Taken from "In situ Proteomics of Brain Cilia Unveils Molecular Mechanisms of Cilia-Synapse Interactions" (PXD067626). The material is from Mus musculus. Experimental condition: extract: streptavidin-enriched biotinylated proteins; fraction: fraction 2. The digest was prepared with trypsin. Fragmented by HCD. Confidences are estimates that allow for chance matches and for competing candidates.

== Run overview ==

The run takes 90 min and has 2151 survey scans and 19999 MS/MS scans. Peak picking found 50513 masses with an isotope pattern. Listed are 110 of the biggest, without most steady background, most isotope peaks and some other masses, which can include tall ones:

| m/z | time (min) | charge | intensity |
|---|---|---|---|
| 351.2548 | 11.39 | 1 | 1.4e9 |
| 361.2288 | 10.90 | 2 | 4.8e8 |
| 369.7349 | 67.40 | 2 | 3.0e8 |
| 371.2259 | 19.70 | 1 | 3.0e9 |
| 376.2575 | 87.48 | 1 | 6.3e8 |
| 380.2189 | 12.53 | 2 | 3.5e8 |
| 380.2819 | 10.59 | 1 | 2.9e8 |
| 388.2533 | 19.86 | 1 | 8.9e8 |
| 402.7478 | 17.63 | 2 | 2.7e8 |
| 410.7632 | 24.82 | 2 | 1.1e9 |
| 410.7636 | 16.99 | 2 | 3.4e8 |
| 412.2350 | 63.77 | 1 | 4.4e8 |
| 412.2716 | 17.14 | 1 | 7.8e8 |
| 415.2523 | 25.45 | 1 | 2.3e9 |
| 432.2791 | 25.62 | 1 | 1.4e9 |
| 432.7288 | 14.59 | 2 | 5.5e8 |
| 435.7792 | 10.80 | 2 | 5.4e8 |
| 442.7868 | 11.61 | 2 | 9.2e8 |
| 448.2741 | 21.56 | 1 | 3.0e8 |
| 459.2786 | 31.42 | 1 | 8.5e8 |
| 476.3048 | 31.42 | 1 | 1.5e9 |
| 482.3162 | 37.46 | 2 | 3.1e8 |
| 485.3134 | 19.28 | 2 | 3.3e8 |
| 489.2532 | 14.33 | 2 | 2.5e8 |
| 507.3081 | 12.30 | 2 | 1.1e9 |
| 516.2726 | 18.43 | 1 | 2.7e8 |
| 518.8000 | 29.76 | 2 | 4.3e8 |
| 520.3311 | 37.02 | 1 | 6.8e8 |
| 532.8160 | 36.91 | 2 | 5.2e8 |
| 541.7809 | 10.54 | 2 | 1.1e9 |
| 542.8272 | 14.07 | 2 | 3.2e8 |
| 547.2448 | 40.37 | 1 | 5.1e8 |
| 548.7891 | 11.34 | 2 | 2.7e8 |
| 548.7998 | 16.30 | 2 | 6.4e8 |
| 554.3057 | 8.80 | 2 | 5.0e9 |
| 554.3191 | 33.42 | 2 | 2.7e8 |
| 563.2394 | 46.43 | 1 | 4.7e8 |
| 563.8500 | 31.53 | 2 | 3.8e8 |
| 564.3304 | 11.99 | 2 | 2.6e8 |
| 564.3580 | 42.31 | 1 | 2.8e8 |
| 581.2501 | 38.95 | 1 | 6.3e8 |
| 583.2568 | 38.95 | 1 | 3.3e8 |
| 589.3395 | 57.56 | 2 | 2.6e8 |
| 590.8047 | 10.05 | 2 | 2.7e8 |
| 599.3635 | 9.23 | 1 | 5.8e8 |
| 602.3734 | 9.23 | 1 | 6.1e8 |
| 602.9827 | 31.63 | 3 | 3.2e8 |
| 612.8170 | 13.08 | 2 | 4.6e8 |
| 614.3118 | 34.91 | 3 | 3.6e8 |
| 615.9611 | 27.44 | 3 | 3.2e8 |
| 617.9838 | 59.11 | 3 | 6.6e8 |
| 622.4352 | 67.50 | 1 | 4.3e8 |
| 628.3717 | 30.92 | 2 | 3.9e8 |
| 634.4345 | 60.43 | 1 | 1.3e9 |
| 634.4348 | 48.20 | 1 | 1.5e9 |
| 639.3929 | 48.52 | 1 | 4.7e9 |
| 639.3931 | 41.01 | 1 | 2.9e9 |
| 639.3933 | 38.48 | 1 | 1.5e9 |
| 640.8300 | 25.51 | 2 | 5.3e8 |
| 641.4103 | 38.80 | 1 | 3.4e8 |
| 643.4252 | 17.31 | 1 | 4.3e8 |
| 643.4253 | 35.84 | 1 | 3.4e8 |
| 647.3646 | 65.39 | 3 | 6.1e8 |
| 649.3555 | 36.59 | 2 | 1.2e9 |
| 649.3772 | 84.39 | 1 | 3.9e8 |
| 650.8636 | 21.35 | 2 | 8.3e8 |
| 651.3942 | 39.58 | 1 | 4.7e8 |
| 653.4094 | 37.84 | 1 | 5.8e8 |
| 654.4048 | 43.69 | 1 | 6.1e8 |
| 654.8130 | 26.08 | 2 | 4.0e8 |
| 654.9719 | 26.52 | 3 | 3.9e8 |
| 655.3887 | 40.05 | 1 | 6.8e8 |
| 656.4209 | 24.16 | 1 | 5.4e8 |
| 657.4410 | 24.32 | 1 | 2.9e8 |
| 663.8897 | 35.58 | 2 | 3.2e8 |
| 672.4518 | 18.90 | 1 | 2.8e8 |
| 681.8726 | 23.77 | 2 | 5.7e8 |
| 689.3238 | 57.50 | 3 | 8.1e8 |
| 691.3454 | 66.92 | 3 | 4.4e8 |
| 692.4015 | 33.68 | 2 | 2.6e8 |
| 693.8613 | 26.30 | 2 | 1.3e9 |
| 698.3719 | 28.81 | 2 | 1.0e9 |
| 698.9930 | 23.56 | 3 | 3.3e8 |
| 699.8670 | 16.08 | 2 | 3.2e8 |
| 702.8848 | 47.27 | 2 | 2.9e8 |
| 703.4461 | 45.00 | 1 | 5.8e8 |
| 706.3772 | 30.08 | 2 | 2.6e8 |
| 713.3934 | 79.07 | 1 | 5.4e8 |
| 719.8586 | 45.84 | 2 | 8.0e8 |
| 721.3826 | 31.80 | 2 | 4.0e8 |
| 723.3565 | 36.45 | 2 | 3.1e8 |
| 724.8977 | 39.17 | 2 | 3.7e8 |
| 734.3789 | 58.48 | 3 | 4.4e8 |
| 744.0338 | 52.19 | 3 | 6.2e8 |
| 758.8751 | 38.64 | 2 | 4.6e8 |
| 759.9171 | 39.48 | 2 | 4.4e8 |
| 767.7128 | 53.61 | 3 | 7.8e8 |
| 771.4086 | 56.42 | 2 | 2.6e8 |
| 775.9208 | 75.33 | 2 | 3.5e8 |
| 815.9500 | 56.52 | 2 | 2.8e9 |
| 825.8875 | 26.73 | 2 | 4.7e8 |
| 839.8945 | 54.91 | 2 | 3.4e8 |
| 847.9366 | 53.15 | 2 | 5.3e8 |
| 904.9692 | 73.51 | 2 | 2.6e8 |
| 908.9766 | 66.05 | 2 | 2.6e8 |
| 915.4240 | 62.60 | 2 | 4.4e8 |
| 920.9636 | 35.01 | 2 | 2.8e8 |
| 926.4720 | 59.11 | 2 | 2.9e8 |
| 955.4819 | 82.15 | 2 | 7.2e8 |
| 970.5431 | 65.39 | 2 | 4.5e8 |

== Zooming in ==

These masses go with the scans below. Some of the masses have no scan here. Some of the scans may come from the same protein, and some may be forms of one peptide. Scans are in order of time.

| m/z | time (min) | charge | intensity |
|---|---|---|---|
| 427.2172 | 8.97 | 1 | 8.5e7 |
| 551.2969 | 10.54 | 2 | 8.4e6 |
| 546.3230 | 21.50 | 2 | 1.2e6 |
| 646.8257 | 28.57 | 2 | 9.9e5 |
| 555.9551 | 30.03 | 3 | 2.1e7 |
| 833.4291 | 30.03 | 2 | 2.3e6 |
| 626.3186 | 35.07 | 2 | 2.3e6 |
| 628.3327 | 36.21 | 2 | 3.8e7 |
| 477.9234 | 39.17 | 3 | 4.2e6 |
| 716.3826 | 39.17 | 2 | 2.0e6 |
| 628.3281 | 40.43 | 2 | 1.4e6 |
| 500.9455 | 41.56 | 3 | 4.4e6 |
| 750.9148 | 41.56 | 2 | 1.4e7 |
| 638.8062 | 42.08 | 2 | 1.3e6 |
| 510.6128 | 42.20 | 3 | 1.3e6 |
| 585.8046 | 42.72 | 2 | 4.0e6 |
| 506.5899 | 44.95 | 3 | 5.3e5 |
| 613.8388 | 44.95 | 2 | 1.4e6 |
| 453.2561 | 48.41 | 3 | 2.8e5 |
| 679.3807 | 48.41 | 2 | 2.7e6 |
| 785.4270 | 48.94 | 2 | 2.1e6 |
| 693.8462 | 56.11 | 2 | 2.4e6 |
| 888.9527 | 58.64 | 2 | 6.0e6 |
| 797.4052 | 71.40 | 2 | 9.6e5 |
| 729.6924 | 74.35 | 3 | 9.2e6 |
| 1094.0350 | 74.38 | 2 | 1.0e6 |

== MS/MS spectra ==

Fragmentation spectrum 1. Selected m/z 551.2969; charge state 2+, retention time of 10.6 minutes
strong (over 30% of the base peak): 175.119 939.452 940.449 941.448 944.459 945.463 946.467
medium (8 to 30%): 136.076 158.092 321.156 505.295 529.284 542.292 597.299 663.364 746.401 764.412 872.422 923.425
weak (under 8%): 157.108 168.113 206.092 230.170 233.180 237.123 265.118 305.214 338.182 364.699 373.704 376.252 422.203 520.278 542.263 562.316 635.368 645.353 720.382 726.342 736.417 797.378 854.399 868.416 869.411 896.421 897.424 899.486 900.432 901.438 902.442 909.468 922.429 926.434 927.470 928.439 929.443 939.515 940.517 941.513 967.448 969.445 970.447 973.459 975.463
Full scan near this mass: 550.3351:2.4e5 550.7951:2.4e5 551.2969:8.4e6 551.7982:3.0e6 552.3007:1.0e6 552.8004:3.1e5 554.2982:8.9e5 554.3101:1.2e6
Ranking:
* (+304.21)-AEGTTYR - firm
From: AP-3 complex subunit delta-1 (Ap3d1, O54774)
Annotated peaks:
- 175.119: y1+
- 597.299: y5+
- 764.412: b5+
- 136.076: immonium Y
- 663.364: b4+
- 321.156: y2-NH3+
- 746.401: b5-H2O+
- 158.092: y1-NH3+
- 505.295: b2+
- 542.292: parent-H2O++
- 927.470: b6+
- 726.342: y6+
- 376.252: b1+
- 562.316: b3+
- 338.182: y2+
- 645.353: b4-H2O+
- 909.468: b6-H2O+
- 736.417: a5+
- 422.203: y3-NH3+
- 305.214: whole tag
- 635.368: a4+
- 157.108: y1-H2O+

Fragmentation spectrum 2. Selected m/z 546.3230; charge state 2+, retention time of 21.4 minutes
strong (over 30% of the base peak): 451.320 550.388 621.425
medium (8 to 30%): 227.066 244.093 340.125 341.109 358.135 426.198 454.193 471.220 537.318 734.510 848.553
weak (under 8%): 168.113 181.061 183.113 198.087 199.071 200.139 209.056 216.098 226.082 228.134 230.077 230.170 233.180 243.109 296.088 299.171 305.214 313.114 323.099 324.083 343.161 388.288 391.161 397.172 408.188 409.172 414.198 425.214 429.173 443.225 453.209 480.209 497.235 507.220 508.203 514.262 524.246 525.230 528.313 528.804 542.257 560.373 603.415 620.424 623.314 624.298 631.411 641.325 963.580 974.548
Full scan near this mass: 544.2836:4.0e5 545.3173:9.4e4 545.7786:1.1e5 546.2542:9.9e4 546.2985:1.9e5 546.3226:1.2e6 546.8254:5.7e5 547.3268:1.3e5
Ranking:
* QDNIAVK(+304.21) - firm
From: AP-3 complex subunit delta-1 (Ap3d1, O54774)
Annotated peaks:
- 621.425: y3+
- 451.320: y1+
- 550.388: y2+
- 358.135: b3+
- 537.318: parent-H2O++
- 341.109: b3-NH3+
- 244.093: b2+
- 454.193: b4-NH3+
- 734.510: y4+
- 848.553: y5+
- 227.066: b2-NH3+
- 340.125: b3-H2O+
- 471.220: b4+
- 525.230: b5-NH3+
- 443.225: a4+
- 453.209: b4-H2O+
- 226.082: b2-H2O+
- 200.139: internal-NI-CO
- 542.257: b5+
- 524.246: b5-H2O+
- 230.077: internal-DN
- 228.134: internal-NI
- 343.161: internal-DNI
- 963.580: y6+
- 414.198: internal-DNIA
- 299.171: internal-NIA
- 305.214: whole tag
- 216.098: a2+
- 623.314: b6-H2O+
- 603.415: y3-H2O+
- 641.325: b6+
- 624.298: b6-NH3+
- 514.262: a5+

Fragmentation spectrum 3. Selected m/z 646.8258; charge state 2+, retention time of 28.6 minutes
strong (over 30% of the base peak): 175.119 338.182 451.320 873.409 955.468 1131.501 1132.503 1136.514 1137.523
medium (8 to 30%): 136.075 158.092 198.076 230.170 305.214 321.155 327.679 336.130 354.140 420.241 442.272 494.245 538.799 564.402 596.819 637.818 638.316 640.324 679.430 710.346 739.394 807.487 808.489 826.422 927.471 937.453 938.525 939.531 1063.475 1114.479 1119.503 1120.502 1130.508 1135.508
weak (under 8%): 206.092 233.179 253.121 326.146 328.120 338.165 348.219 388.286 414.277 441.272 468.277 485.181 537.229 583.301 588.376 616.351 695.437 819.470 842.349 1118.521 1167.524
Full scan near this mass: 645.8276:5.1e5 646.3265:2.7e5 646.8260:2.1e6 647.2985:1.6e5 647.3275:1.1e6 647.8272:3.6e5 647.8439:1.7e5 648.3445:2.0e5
Ranking:
* (+304.21)-DYGVSEYR - firm
From: Solute carrier family 15 member 2 (Slc15a2, Q9ES07)
Annotated peaks:
- 873.409: y7+
- 338.182: y2+
- 955.468: b6+
- 175.119: y1+
- 420.241: b1+
- 136.075: immonium Y
- 739.394: b4+
- 321.155: y2-NH3+
- 158.092: y1-NH3+
- 305.214: whole tag
- 637.818: parent-H2O++
- 638.316: parent-NH3++
- 640.324: b3+
- 937.453: b6-H2O+
- 826.422: b5+
- 927.471: a6+
- 710.346: y6+
- 583.301: b2+
- 537.229: y4-NH3+
- 1118.521: b7+

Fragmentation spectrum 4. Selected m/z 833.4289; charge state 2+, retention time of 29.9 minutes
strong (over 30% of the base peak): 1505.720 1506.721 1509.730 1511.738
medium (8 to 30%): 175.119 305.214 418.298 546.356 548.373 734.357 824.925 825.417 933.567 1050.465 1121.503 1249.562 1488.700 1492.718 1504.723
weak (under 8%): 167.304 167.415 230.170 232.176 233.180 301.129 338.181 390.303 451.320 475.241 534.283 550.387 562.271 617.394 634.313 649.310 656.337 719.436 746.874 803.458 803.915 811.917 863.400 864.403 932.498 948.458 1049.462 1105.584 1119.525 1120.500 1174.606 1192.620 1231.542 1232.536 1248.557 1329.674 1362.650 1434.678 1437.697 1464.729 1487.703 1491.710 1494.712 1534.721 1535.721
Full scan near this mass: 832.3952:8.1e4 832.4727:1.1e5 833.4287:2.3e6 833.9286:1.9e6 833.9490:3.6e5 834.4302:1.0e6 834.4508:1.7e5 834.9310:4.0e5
Ranking:
* (+304.21)-LQAGEETASHYR - firm
From: Neurochondrin (Ncdn, Q9Z0E0)
Annotated peaks:
- 418.298: b1+
- 546.356: b2+
- 175.119: y1+
- 305.214: whole tag
- 734.357: y6+
- 390.303: a1+
- 1232.536: y11-NH3+ 13C
- 1248.557: y11+
- 1231.542: y11-NH3+
- 1120.500: y10+
- 1049.462: y9+
- 617.394: b3+
- 863.400: y7+
- 803.458: b5+
- 932.498: b6+
- 562.271: y4+
- 338.181: y2+
- 475.241: y3+

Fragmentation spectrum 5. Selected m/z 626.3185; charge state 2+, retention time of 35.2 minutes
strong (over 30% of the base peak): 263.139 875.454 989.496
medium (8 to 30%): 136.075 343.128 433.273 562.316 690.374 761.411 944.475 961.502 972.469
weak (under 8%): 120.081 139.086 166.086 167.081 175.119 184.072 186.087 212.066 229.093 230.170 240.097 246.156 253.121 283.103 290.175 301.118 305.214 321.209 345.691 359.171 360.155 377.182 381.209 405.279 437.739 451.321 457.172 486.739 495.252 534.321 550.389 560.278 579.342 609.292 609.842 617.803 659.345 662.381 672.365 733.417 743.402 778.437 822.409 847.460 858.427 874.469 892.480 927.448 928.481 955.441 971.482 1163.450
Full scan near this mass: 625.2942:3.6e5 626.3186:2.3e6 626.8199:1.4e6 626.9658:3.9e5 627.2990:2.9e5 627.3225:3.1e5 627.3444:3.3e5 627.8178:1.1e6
Ranking:
* (+304.21)-QEQANNPF - firm
From: AP-3 complex subunit delta-1 (Ap3d1, O54774)
Annotated peaks:
- 263.139: y2+
- 989.496: b6+
- 875.454: b5+
- 690.374: b3+
- 761.411: b4+
- 433.273: b1+
- 972.469: b6-NH3+
- 562.316: b2+
- 961.502: a6+
- 617.803: parent-NH3++
- 377.182: y3+
- 847.460: a5+
- 733.417: a4+
- 305.214: whole tag
- 662.381: a3+
- 360.155: y3-NH3+
- 186.087: internal-AN
- 120.081: immonium F
- 534.321: a2+
- 672.365: b3-H2O+
- 166.086: y1+
- 359.171: y3-H2O+
- 858.427: b5-NH3+
- 229.093: internal-NN
- 405.279: a1+
- 971.482: b6-H2O+
- 743.402: b4-H2O+

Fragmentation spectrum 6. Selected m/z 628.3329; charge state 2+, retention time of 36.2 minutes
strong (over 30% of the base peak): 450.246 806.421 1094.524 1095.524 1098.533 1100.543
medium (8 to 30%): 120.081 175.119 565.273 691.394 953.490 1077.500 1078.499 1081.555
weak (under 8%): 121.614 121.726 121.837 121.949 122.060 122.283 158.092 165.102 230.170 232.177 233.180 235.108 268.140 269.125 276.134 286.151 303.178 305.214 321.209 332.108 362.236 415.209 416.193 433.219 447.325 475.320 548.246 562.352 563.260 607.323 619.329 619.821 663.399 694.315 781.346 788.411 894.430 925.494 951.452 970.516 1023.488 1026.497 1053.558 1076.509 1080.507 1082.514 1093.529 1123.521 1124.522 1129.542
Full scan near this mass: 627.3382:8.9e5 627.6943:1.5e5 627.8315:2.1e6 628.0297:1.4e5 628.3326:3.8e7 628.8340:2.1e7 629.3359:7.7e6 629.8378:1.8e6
Ranking:
* (+304.21)-GLSEDFQR - firm
From: Neurochondrin (Ncdn, Q9Z0E0)
Annotated peaks:
- 450.246: y3+
- 806.421: b5+
- 175.119: y1+
- 120.081: immonium F
- 953.490: b6+
- 565.273: y4+
- 691.394: b4+
- 1081.555: b7+
- 475.320: b2+
- 619.329: parent-H2O++
- 286.151: y2-NH3+
- 562.352: b3+
- 362.236: b1+
- 781.346: y6+
- 158.092: y1-NH3+
- 894.430: y7+
- 303.178: y2+
- 433.219: y3-NH3+
- 619.821: parent-NH3++
- 925.494: a6+
- 276.134: internal-FQ
- 305.214: whole tag
- 1053.558: a7+
- 663.399: a4+
- 332.108: internal-SED
- 788.411: b5-H2O+
- 447.325: a2+
- 548.246: y4-NH3+
- 694.315: y5+

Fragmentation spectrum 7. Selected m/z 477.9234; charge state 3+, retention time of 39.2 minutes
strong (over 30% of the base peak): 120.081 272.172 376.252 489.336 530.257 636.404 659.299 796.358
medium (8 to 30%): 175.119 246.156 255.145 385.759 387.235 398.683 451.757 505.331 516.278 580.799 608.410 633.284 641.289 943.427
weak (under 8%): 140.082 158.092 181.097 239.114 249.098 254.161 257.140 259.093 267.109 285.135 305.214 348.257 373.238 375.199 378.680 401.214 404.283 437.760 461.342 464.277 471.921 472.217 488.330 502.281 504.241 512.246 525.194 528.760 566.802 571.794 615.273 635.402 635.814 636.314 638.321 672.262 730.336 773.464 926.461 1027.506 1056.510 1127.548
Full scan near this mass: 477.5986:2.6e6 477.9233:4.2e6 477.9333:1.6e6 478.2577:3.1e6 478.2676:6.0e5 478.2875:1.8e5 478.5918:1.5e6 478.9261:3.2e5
Ranking:
* (+304.21)-AIFHEEEPR - firm
From: AP-3 complex subunit delta-1 (Ap3d1, O54774)
Annotated peaks:
- 272.172: y2+
- 636.404: b3+
- 659.299: y5+
- 489.336: b2+
- 120.081: immonium F
- 796.358: y6+
- 530.257: y4+
- 376.252: b1+
- 398.683: y6++
- 580.799: b7++
- 451.757: b5++
- 175.119: y1+
- 943.427: y7+
- 516.278: b6++
- 387.235: b4++
- 255.145: y2-NH3+
- 608.410: a3+
- 641.289: y5-H2O+
- 1056.510: y8+
- 401.214: y3+
- 525.194: internal-HEEE
- 267.109: internal-HE
- 158.092: y1-NH3+
- 472.217: y7++
- 285.135: internal-FH
- 461.342: a2+
- 471.921: parent-H2O+++
- 348.257: a1+
- 773.464: b4+
- 512.246: y4-H2O+
- 305.214: whole tag
- 571.794: b7-H2O++
- 257.140: internal-FH-CO
- 254.161: y2-H2O+
- 528.760: y8++
- 249.098: internal-HE-H2O
- 239.114: internal-HE-CO
- 259.093: internal-EE

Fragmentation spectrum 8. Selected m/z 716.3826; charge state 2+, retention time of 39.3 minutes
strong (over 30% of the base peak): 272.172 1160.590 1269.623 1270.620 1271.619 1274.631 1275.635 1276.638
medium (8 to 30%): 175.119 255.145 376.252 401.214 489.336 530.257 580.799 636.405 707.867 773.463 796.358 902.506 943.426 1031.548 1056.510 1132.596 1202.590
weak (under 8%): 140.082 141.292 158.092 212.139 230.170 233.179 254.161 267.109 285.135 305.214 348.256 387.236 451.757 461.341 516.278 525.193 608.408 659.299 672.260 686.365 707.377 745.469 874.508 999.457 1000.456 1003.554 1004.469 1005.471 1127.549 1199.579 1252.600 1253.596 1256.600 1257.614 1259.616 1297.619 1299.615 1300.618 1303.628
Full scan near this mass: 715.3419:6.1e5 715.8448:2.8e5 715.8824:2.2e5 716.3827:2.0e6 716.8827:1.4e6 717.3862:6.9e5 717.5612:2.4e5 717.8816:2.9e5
The same neutral mass as scan 7, at another charge and at about the same time. The peaks in common include scan 7's y1+, y2+, y3+, y4+, y5+, y6+, y7+ and y8+.
Ranking:
* (+304.21)-AIFHEEEPR - firm
From: AP-3 complex subunit delta-1 (Ap3d1, O54774)
Annotated peaks:
- 272.172: y2+
- 1160.590: b7+
- 376.252: b1+
- 1031.548: b6+
- 943.426: y7+
- 489.336: b2+
- 530.257: y4+
- 175.119: y1+
- 1056.510: y8+
- 636.405: b3+
- 902.506: b5+
- 401.214: y3+
- 255.145: y2-NH3+
- 796.358: y6+
- 580.799: b7++
- 773.463: b4+
- 707.867: parent-NH3++
- 1132.596: a7+
- 516.278: b6++
- 659.299: y5+
- 745.469: a4+
- 707.377: parent-H2O++
- 348.256: a1+
- 305.214: whole tag
- 158.092: y1-NH3+
- 451.757: b5++
- 525.193: internal-HEEE
- 285.135: internal-FH
- 387.236: b4++
- 874.508: a5+
- 1003.554: a6+
- 608.408: a3+
- 267.109: internal-HE
- 461.341: a2+
- 254.161: y2-H2O+

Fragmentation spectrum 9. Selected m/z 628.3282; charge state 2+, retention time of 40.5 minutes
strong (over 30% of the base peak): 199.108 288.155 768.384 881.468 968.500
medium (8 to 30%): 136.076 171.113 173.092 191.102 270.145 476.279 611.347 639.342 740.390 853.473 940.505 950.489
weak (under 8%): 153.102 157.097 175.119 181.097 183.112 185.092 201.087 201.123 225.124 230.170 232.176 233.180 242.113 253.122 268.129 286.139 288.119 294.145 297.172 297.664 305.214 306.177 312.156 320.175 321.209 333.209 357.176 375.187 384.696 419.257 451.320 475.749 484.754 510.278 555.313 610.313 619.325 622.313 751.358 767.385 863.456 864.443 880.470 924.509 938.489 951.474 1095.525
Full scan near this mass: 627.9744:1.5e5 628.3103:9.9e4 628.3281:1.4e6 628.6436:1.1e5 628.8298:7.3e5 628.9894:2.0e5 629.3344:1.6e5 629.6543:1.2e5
Ranking:
* (+304.21)-NGYELSPTA - firm
From: Proteasome subunit beta type-2 (Psmb2, Q9R1P3)
Annotated peaks:
- 768.384: b4+
- 968.500: b6+
- 288.155: y3+
- 881.468: b5+
- 199.108: internal-PT
- 639.342: b3+
- 950.489: b6-H2O+
- 191.102: y2+
- 171.113: internal-PT-CO
- 940.505: a6+
- 476.279: b2+
- 270.145: y3-H2O+
- 136.076: immonium Y
- 611.347: a3+
- 853.473: a5+
- 740.390: a4+
- 173.092: y2-H2O+
- 375.187: y4+
- 419.257: b1+
- 185.092: internal-SP
- 157.097: internal-SP-CO
- 181.097: internal-PT-H2O
- 951.474: b6-NH3+
- 357.176: y4-H2O+
- 286.139: internal-SPT
- 201.123: internal-LS
- 751.358: b4-NH3+
- 305.214: whole tag
- 183.112: internal-LS-H2O
- 619.325: parent-H2O++
- 622.313: b3-NH3+
- 864.443: b5-NH3+
- 863.456: b5-H2O+
- 268.129: internal-SPT-H2O

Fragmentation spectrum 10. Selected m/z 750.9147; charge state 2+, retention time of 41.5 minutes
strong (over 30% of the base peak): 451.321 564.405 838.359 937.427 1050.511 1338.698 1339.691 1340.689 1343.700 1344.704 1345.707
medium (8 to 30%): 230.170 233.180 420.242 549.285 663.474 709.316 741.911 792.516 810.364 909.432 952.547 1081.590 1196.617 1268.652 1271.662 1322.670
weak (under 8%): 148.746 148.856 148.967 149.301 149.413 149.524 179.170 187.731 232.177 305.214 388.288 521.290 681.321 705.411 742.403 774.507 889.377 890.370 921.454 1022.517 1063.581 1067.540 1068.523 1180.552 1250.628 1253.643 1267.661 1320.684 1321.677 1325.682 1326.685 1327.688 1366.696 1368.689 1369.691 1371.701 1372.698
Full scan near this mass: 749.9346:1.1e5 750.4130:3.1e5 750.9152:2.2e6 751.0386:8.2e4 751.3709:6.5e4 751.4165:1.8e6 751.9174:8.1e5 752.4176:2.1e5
Ranking:
* (+304.21)-DEC(+57.02)EVLK(+304.21) - firm
From: AP-3 complex subunit delta-1 (Ap3d1, O54774)
Annotated peaks:
- 937.427: b5+
- 1050.511: b6+
- 838.359: b4+
- 451.321: y1+
- 564.405: y2+
- 1081.590: y6+
- 420.242: b1+
- 741.911: parent-H2O++
- 663.474: y3+
- 952.547: y5+
- 549.285: b2+
- 709.316: b3+
- 909.432: a5+
- 792.516: y4+
- 810.364: a4+
- 305.214: whole tag
- 1063.581: y6-H2O+
- 1022.517: a6+
- 681.321: a3+
- 742.403: parent-NH3++
- 521.290: a2+
- 774.507: y4-H2O+

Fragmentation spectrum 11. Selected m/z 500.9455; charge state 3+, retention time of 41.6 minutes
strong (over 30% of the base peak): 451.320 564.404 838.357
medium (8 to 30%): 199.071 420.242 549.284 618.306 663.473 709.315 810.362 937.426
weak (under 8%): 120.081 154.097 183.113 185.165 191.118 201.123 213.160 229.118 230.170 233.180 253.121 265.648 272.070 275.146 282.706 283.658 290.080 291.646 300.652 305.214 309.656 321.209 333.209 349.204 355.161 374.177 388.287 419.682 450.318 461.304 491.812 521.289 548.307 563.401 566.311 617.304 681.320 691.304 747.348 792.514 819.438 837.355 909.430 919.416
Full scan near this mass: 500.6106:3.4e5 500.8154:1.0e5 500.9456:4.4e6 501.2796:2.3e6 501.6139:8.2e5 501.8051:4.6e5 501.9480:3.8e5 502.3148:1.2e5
The same neutral mass as scan 10, at another charge and at about the same time. The peaks in common include that scan's b2+, b3+, b4+, b5+, y1+, y2+, y3+ and y4+.
Ranking:
* (+304.21)-DEC(+57.02)EVLK(+304.21) - firm
From: AP-3 complex subunit delta-1 (Ap3d1, O54774)
Annotated peaks:
- 838.357: b4+
- 564.404: y2+
- 451.320: y1+
- 549.284: b2+
- 709.315: b3+
- 937.426: b5+
- 663.473: y3+
- 810.362: a4+
- 420.242: b1+
- 282.706: y2++
- 290.080: internal-EC(+57.02)
- 909.430: a5+
- 681.320: a3+
- 185.165: internal-VL-CO
- 305.214: whole tag
- 792.514: y4+
- 521.289: a2+
- 213.160: internal-VL
- 201.123: internal-EV-CO
- 919.416: b5-H2O+
- 229.118: internal-EV
- 691.304: b3-H2O+
- 272.070: internal-EC(+57.02)-H2O

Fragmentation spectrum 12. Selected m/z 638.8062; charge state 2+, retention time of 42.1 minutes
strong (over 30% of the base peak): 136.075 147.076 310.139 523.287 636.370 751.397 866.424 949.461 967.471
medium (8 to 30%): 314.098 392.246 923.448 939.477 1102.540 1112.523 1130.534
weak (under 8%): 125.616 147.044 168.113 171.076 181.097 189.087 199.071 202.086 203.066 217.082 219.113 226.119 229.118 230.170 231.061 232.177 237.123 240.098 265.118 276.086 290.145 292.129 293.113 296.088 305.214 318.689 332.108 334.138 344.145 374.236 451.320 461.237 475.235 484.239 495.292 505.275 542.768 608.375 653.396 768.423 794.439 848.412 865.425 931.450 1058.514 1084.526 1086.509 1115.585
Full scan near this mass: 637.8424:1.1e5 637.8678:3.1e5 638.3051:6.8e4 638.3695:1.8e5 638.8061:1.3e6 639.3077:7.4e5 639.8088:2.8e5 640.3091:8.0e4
Ranking:
* (+304.21)-SMIDDTYQ - firm
From: Neurochondrin (Ncdn, Q9Z0E0)
Annotated peaks:
- 136.075: immonium Y
- 147.076: y1+
- 866.424: b5+
- 967.471: b6+
- 949.461: b6-H2O+
- 523.287: b2+
- 636.370: b3+
- 751.397: b4+
- 310.139: y2+
- 1130.534: b7+
- 1102.540: a7+
- 1112.523: b7-H2O+
- 392.246: b1+
- 314.098: internal-DDT-H2O
- 939.477: a6+
- 293.113: y2-NH3+
- 608.375: a3+
- 237.123: internal-TY-CO
- 199.071: internal-DT-H2O
- 495.292: a2+
- 505.275: b2-H2O+
- 848.412: b5-H2O+
- 231.061: internal-DD
- 305.214: whole tag
- 292.129: y2-H2O+
- 332.108: internal-DDT
- 217.082: internal-DT
- 229.118: internal-ID
- 344.145: internal-IDD
- 189.087: internal-DT-CO
- 265.118: internal-TY
- 203.066: internal-DD-CO

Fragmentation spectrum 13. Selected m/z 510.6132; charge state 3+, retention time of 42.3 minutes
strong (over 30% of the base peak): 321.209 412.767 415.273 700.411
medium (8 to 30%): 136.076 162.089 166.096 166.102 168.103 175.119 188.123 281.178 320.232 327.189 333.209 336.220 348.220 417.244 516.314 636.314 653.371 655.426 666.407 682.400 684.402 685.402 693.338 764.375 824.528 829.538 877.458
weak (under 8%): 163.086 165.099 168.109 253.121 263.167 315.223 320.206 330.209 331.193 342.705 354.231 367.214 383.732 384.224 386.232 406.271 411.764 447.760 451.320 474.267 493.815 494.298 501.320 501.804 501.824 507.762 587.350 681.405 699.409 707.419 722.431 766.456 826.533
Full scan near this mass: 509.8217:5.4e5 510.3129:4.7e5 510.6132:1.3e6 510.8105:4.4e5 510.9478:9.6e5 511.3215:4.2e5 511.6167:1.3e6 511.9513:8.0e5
Ranking:
* (+304.21)-SEDGALHVIER - firm
From: SEC14-like protein 1 (Sec14l1, A8Y5H7)
Annotated peaks:
- 764.375: b5+
- 516.314: y4+
- 653.371: y5+
- 877.458: b6+
- 327.189: y5++
- 175.119: y1+
- 693.338: b4+
- 417.244: y3+
- 636.314: b3+
- 766.456: y6+
- 507.762: b7++
- 383.732: y6++
- 447.760: y8++

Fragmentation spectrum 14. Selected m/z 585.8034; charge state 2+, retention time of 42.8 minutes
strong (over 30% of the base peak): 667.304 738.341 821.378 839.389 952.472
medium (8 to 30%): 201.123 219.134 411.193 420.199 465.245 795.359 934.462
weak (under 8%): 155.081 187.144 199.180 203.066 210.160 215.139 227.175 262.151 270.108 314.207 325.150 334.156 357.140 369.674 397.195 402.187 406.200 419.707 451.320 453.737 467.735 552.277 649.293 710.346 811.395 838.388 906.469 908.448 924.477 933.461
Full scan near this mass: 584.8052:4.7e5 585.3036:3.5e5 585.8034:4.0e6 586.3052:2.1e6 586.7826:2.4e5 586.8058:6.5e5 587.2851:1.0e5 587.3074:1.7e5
Ranking:
* (+304.21)-C(+57.02)SDATLLS - firm
From: AP-3 complex subunit delta-1 (Ap3d1, O54774)
Annotated peaks:
- 821.378: b5-H2O+
- 839.389: b5+
- 952.472: b6+
- 667.304: b3+
- 738.341: b4+
- 934.462: b6-H2O+
- 219.134: y2+
- 201.123: y2-H2O+
- 465.245: b1+
- 924.477: a6+
- 811.395: a5+
- 552.277: b2+
- 314.207: y3-H2O+
- 199.180: internal-LL-CO
- 227.175: internal-LL
- 187.144: internal-TL-CO
- 710.346: a4+
- 649.293: b3-H2O+
- 203.066: internal-SD
- 215.139: internal-TL

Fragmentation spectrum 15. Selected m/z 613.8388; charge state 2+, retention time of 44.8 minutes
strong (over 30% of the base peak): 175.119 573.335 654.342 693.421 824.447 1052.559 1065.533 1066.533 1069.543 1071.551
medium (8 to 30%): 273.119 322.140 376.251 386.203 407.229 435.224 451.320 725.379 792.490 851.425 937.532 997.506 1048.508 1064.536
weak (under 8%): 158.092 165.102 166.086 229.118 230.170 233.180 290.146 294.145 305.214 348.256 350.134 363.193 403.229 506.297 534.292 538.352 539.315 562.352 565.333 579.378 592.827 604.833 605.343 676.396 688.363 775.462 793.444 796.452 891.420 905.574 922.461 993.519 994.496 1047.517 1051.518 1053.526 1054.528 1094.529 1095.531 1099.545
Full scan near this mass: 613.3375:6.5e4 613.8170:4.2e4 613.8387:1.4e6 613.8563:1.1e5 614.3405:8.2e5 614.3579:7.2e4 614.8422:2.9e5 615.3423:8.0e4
Ranking:
* (+304.21)-AYDAVLDR - firm
From: Stress-activated protein kinase JNK (Mapk10, Q80W82)
Annotated peaks:
- 175.119: y1+
- 573.335: y5+
- 654.342: b3+
- 1052.559: b7+
- 824.447: b5+
- 725.379: b4+
- 851.425: y7+
- 376.251: b1+
- 386.203: y3-NH3+
- 937.532: b6+
- 273.119: y2-NH3+
- 158.092: y1-NH3+
- 604.833: parent-H2O++
- 305.214: whole tag
- 688.363: y6+
- 796.452: a5+
- 403.229: y3+
- 539.315: b2+
- 290.146: y2+
- 229.118: internal-LD
- 348.256: a1+
- 350.134: internal-YDA

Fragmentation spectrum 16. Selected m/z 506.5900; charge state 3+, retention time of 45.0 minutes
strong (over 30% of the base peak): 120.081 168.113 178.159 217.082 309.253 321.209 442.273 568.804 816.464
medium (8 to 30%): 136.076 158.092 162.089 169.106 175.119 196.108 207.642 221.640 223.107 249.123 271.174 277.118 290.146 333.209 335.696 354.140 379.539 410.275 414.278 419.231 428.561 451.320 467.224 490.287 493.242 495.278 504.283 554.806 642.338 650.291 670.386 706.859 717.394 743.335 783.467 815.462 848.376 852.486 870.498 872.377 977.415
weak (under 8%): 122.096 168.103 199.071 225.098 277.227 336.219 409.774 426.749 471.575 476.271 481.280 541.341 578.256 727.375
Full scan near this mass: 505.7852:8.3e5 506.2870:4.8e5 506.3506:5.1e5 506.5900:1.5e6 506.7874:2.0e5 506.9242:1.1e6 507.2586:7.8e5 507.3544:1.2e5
Ranking:
* (+304.21)-HVELSHEFES - firm
From: Aromatic-L-amino-acid decarboxylase (Ddc, O88533)
Annotated peaks:
- 568.804: b7++
- 442.273: b1+
- 120.081: immonium F
- 217.082: y2-H2O+
- 221.640: b1++
- 870.498: b5+
- 495.278: b6-H2O++
- 504.283: b6++
- 852.486: b5-H2O+
- 335.696: b3++
- 783.467: b4+
- 706.859: b9++
- 670.386: b3+
- 414.278: a1+
- 271.174: b2++
- 977.415: y8+
- 354.140: internal-SHE
- 642.338: b8++
- 467.224: internal-ELSH
- 848.376: y7+
- 541.341: b2+
- 426.749: b5-H2O++

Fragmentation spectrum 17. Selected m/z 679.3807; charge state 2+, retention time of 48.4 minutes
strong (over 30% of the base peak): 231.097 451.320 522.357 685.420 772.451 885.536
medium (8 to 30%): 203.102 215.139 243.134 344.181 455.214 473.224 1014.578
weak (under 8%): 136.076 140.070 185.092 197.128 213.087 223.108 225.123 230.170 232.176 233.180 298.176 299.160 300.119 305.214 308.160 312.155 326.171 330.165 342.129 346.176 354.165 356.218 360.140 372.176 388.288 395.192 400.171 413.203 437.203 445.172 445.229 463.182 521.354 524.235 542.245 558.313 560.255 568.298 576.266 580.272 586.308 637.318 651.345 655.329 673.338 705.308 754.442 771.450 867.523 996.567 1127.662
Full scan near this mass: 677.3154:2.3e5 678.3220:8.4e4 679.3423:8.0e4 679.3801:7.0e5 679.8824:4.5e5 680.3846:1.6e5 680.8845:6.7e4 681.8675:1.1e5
Ranking:
* TEIELSYAK(+304.21) - firm
From: Formin-binding protein 1 (Fnbp1, Q80TY0)
Annotated peaks:
- 772.451: y4+
- 522.357: y2+
- 231.097: b2+
- 685.420: y3+
- 451.320: y1+
- 885.536: y5+
- 243.134: internal-EI
- 473.224: b4+
- 344.181: b3+
- 203.102: a2+
- 1014.578: y6+
- 215.139: internal-EI-CO
- 455.214: b4-H2O+
- 326.171: b3-H2O+
- 136.076: immonium Y
- 996.567: y6-H2O+
- 356.218: internal-IEL
- 225.123: internal-EI-H2O
- 754.442: y4-H2O+
- 445.229: a4+
- 213.087: b2-H2O+
- 1127.662: y7+
- 372.176: internal-EIE
- 312.155: internal-ELS-H2O
- 568.298: b5-H2O+
- 305.214: whole tag
- 558.313: a5+
- 586.308: b5+
- 354.165: internal-EIE-H2O
- 867.523: y5-H2O+
- 655.329: b6-H2O+
- 673.338: b6+
- 330.165: internal-ELS

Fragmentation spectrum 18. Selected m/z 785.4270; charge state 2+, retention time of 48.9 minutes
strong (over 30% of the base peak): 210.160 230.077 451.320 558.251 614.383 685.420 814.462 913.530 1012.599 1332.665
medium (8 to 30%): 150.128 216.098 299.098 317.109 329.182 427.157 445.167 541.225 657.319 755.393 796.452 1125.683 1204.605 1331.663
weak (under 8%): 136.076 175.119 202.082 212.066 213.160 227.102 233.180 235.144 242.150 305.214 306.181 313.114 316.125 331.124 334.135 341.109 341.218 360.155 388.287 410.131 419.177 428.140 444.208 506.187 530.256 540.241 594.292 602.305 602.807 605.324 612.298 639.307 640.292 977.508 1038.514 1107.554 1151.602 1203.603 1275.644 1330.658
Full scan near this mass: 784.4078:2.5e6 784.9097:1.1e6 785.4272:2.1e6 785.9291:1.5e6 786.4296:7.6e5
Ranking:
* NDSQLVVEAYK(+304.21) - firm
From: Formin-binding protein 1 (Fnbp1, Q80TY0)
Annotated peaks:
- 913.530: y5+
- 814.462: y4+
- 614.383: y2+
- 685.420: y3+
- 451.320: y1+
- 1012.599: y6+
- 230.077: b2+
- 558.251: b5+
- 445.167: b4+
- 216.098: internal-SQ
- 427.157: b4-H2O+
- 1125.683: y7+
- 299.098: b3-H2O+
- 657.319: b6+
- 541.225: b5-NH3+
- 796.452: y4-H2O+
- 329.182: internal-SQL
- 317.109: b3+
- 640.292: b6-NH3+
- 530.256: a5+
- 428.140: b4-NH3+
- 202.082: a2+
- 313.114: internal-DSQ-H2O
- 639.307: b6-H2O+
- 305.214: whole tag
- 540.241: b5-H2O+
- 331.124: internal-DSQ
- 242.150: internal-QL
- 213.160: internal-LV
- 212.066: b2-H2O+
- 444.208: internal-DSQL
- 341.218: internal-QLV
- 136.076: immonium Y

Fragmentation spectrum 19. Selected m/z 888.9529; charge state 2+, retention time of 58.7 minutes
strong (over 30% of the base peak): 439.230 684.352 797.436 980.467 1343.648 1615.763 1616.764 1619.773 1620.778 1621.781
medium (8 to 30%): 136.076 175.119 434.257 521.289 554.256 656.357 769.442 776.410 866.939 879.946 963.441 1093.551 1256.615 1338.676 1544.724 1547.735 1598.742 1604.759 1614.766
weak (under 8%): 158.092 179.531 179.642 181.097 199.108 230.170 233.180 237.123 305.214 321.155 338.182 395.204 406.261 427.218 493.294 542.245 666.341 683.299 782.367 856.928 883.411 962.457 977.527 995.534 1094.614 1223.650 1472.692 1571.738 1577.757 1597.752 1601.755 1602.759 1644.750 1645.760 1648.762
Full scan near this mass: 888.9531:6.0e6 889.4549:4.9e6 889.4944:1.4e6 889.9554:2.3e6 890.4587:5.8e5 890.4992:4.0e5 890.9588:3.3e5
Ranking:
* (+304.21)-ESYIPTVEDTYR - firm
From: GTP-binding protein Di-Ras2 (Diras2, Q5PR73)
Annotated peaks:
- 797.436: b4+
- 980.467: y8+
- 439.230: y3+
- 684.352: b3+
- 1343.648: y11+
- 175.119: y1+
- 434.257: b1+
- 554.256: y4+
- 1338.676: b9+
- 521.289: b2+
- 1093.551: y9+
- 879.946: parent-H2O++
- 769.442: a4+
- 656.357: a3+
- 1256.615: y10+
- 136.076: immonium Y
- 963.441: y8-NH3+
- 666.341: b3-H2O+
- 542.245: internal-PTVED
- 158.092: y1-NH3+
- 321.155: y2-NH3+
- 683.299: y5+
- 995.534: b6+
- 338.182: y2+
- 1223.650: b8+
- 305.214: whole tag
- 406.261: a1+
- 427.218: internal-PTVE
- 782.367: y6+
- 181.097: internal-PT-H2O
- 883.411: y7+
- 977.527: b6-H2O+
- 199.108: internal-PT
- 493.294: a2+
- 1094.614: b7+
- 962.457: y8-H2O+

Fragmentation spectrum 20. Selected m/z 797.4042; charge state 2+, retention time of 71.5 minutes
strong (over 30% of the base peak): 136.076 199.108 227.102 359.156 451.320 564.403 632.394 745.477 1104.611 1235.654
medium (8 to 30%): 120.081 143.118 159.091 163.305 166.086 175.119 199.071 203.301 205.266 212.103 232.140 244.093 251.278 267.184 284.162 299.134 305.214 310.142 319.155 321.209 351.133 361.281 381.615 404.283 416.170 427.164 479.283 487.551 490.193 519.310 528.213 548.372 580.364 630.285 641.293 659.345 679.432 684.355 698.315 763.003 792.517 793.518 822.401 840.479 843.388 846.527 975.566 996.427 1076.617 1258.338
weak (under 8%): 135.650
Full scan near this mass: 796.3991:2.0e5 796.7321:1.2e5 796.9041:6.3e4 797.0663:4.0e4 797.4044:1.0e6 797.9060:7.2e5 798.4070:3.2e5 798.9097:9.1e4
Ranking:
* (+304.21)-VDIITEEMPEN - firm
From: AP-3 complex subunit delta-1 (Ap3d1, O54774)
Annotated peaks:
- 359.156: y3+
- 1104.611: b7+
- 745.477: b4+
- 1235.654: b8+
- 632.394: b3+
- 519.310: b2+
- 244.093: y2-H2O+
- 404.283: b1+
- 846.527: b5+
- 305.214: whole tag
- 975.566: b6+
- 1076.617: a7+
- 490.193: y4+

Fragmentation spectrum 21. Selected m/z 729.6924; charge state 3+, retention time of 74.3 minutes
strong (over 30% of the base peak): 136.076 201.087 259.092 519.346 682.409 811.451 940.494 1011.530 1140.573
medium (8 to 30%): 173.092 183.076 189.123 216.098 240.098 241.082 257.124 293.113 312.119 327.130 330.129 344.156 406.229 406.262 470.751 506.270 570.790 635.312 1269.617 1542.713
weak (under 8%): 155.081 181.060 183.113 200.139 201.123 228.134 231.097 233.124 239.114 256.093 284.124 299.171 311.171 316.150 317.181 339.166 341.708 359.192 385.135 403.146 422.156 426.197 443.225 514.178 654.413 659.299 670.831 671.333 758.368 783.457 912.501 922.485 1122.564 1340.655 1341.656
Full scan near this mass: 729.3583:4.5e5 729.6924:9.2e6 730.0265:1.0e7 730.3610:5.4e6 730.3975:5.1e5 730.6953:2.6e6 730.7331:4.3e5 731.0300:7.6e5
Ranking:
* (+304.21)-TLYEEAEEASDISQQVA - firm
From: Neurochondrin (Ncdn, Q9Z0E0)
Annotated peaks:
- 811.451: b4+
- 940.494: b5+
- 682.409: b3+
- 519.346: b2+
- 259.092: internal-EE
- 1011.530: b6+
- 136.076: immonium Y
- 1140.573: b7+
- 201.087: internal-EA
- 241.082: internal-EE-H2O
- 216.098: internal-SQ
- 344.156: internal-SQQ
- 330.129: internal-EEA
- 406.262: b1+
- 189.123: y2+
- 312.119: internal-EEA-H2O
- 1269.617: b8+
- 257.124: internal-QQ
- 173.092: internal-EA-CO
- 293.113: internal-YE
- 1542.713: b11+
- 183.076: internal-EA-H2O
- 443.225: internal-SQQV
- 183.113: internal-IS-H2O
- 299.171: y3-H2O+
- 654.413: a3+
- 200.139: internal-QV-CO
- 201.123: internal-IS
- 912.501: a5+
- 228.134: internal-QV
- 422.156: internal-YEE
- 316.150: internal-SDI
- 1341.656: b9+ 13C
- 1340.655: b9+
- 403.146: internal-EASD
- 922.485: b5-H2O+
- 783.457: a4+
- 317.181: y3+
- 231.097: internal-EE-CO
- 1122.564: b7-H2O+

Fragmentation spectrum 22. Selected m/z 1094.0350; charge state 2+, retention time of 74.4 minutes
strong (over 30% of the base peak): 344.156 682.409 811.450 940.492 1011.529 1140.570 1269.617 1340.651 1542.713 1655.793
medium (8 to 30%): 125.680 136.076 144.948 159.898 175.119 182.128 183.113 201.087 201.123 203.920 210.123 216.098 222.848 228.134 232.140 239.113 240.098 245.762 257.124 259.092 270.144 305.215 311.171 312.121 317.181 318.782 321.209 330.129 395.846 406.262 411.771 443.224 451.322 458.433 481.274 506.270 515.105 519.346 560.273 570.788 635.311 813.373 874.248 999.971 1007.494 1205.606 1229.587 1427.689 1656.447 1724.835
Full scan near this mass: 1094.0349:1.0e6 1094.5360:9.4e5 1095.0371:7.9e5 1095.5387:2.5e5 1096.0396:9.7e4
Same neutral mass as scan 21, in a different charge state and at about the same time. The peaks in common include scan 21's b4+, b5+, b6+, b7+, b8+, b9+, b11+ and y3+.
Ranking:
* (+304.21)-TLYEEAEEASDISQQVA - firm
From: Neurochondrin (Ncdn, Q9Z0E0)
Annotated peaks:
- 1542.713: b11+
- 1140.570: b7+
- 940.492: b5+
- 1011.529: b6+
- 1269.617: b8+
- 344.156: internal-SQQ
- 811.450: b4+
- 682.409: b3+
- 1340.651: b9+
- 1655.793: b12+
- 216.098: internal-SQ
- 519.346: b2+
- 201.087: internal-EA
- 259.092: internal-EE
- 1427.689: b10+
- 183.113: internal-IS-H2O
- 136.076: immonium Y
- 406.262: b1+
- 330.129: internal-EEA
- 317.181: y3+
- 201.123: internal-IS
- 257.124: internal-QQ
- 228.134: internal-QV
- 443.224: internal-SQQV
- 312.121: internal-EEA-H2O
- 305.215: whole tag

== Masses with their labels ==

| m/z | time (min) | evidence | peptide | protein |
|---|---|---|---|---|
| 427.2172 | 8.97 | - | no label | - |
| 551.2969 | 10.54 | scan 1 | (+304.21)-AEGTTYR | Ap3d1 |
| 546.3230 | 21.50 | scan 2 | QDNIAVK(+304.21) | Ap3d1 |
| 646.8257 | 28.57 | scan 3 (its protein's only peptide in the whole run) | (+304.21)-DYGVSEYR | Slc15a2 (rests on one peptide) |
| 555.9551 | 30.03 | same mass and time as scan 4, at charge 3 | (+304.21)-LQAGEETASHYR | Ncdn |
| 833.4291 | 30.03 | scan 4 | (+304.21)-LQAGEETASHYR | Ncdn |
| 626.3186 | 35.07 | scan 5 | (+304.21)-QEQANNPF | Ap3d1 |
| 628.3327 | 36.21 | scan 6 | (+304.21)-GLSEDFQR | Ncdn |
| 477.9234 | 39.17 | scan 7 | (+304.21)-AIFHEEEPR | Ap3d1 |
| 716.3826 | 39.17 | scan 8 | (+304.21)-AIFHEEEPR | Ap3d1 |
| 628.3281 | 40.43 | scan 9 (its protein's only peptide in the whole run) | (+304.21)-NGYELSPTA | Psmb2 (rests on one peptide) |
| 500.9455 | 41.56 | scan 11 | (+304.21)-DEC(+57.02)EVLK(+304.21) | Ap3d1 |
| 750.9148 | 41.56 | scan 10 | (+304.21)-DEC(+57.02)EVLK(+304.21) | Ap3d1 |
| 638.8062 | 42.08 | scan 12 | (+304.21)-SMIDDTYQ | Ncdn |
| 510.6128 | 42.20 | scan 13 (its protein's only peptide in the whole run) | (+304.21)-SEDGALHVIER | Sec14l1 (rests on one peptide) |
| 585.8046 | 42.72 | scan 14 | (+304.21)-C(+57.02)SDATLLS | Ap3d1 |
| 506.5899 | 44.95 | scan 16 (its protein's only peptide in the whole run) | (+304.21)-HVELSHEFES | Ddc (rests on one peptide) |
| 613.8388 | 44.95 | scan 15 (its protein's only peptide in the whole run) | (+304.21)-AYDAVLDR | Mapk10 (rests on one peptide) |
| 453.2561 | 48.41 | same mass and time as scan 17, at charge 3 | TEIELSYAK(+304.21) | Fnbp1 |
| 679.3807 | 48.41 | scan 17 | TEIELSYAK(+304.21) | Fnbp1 |
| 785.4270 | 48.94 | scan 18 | NDSQLVVEAYK(+304.21) | Fnbp1 |
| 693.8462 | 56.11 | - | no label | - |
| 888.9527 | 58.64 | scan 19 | (+304.21)-ESYIPTVEDTYR | Diras2 |
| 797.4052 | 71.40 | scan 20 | (+304.21)-VDIITEEMPEN | Ap3d1 |
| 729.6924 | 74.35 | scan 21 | (+304.21)-TLYEEAEEASDISQQVA | Ncdn |
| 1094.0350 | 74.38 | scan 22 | (+304.21)-TLYEEAEEASDISQQVA | Ncdn |

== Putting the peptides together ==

- Scans 1, 2, 5, 7, 8, 10, 11, 14 and 20: 7 peptides of AP-3 complex subunit delta-1 (Ap3d1, O54774). These scans cover residues 49-55, 387-393, 643-651, 674-681, 770-780, 896-902 and 1179-1186 of its 1199 residues.
- Scans 4, 6, 12, 21 and 22: 4 peptides of Neurochondrin (Ncdn, Q9Z0E0). These scans cover residues 150-157, 224-231, 427-443 and 707-718 of its 729 residues.
- Scans 17 and 18: 2 peptides of Formin-binding protein 1 (Fnbp1, Q80TY0). These scans cover residues 36-44 and 263-273 of its 616 residues.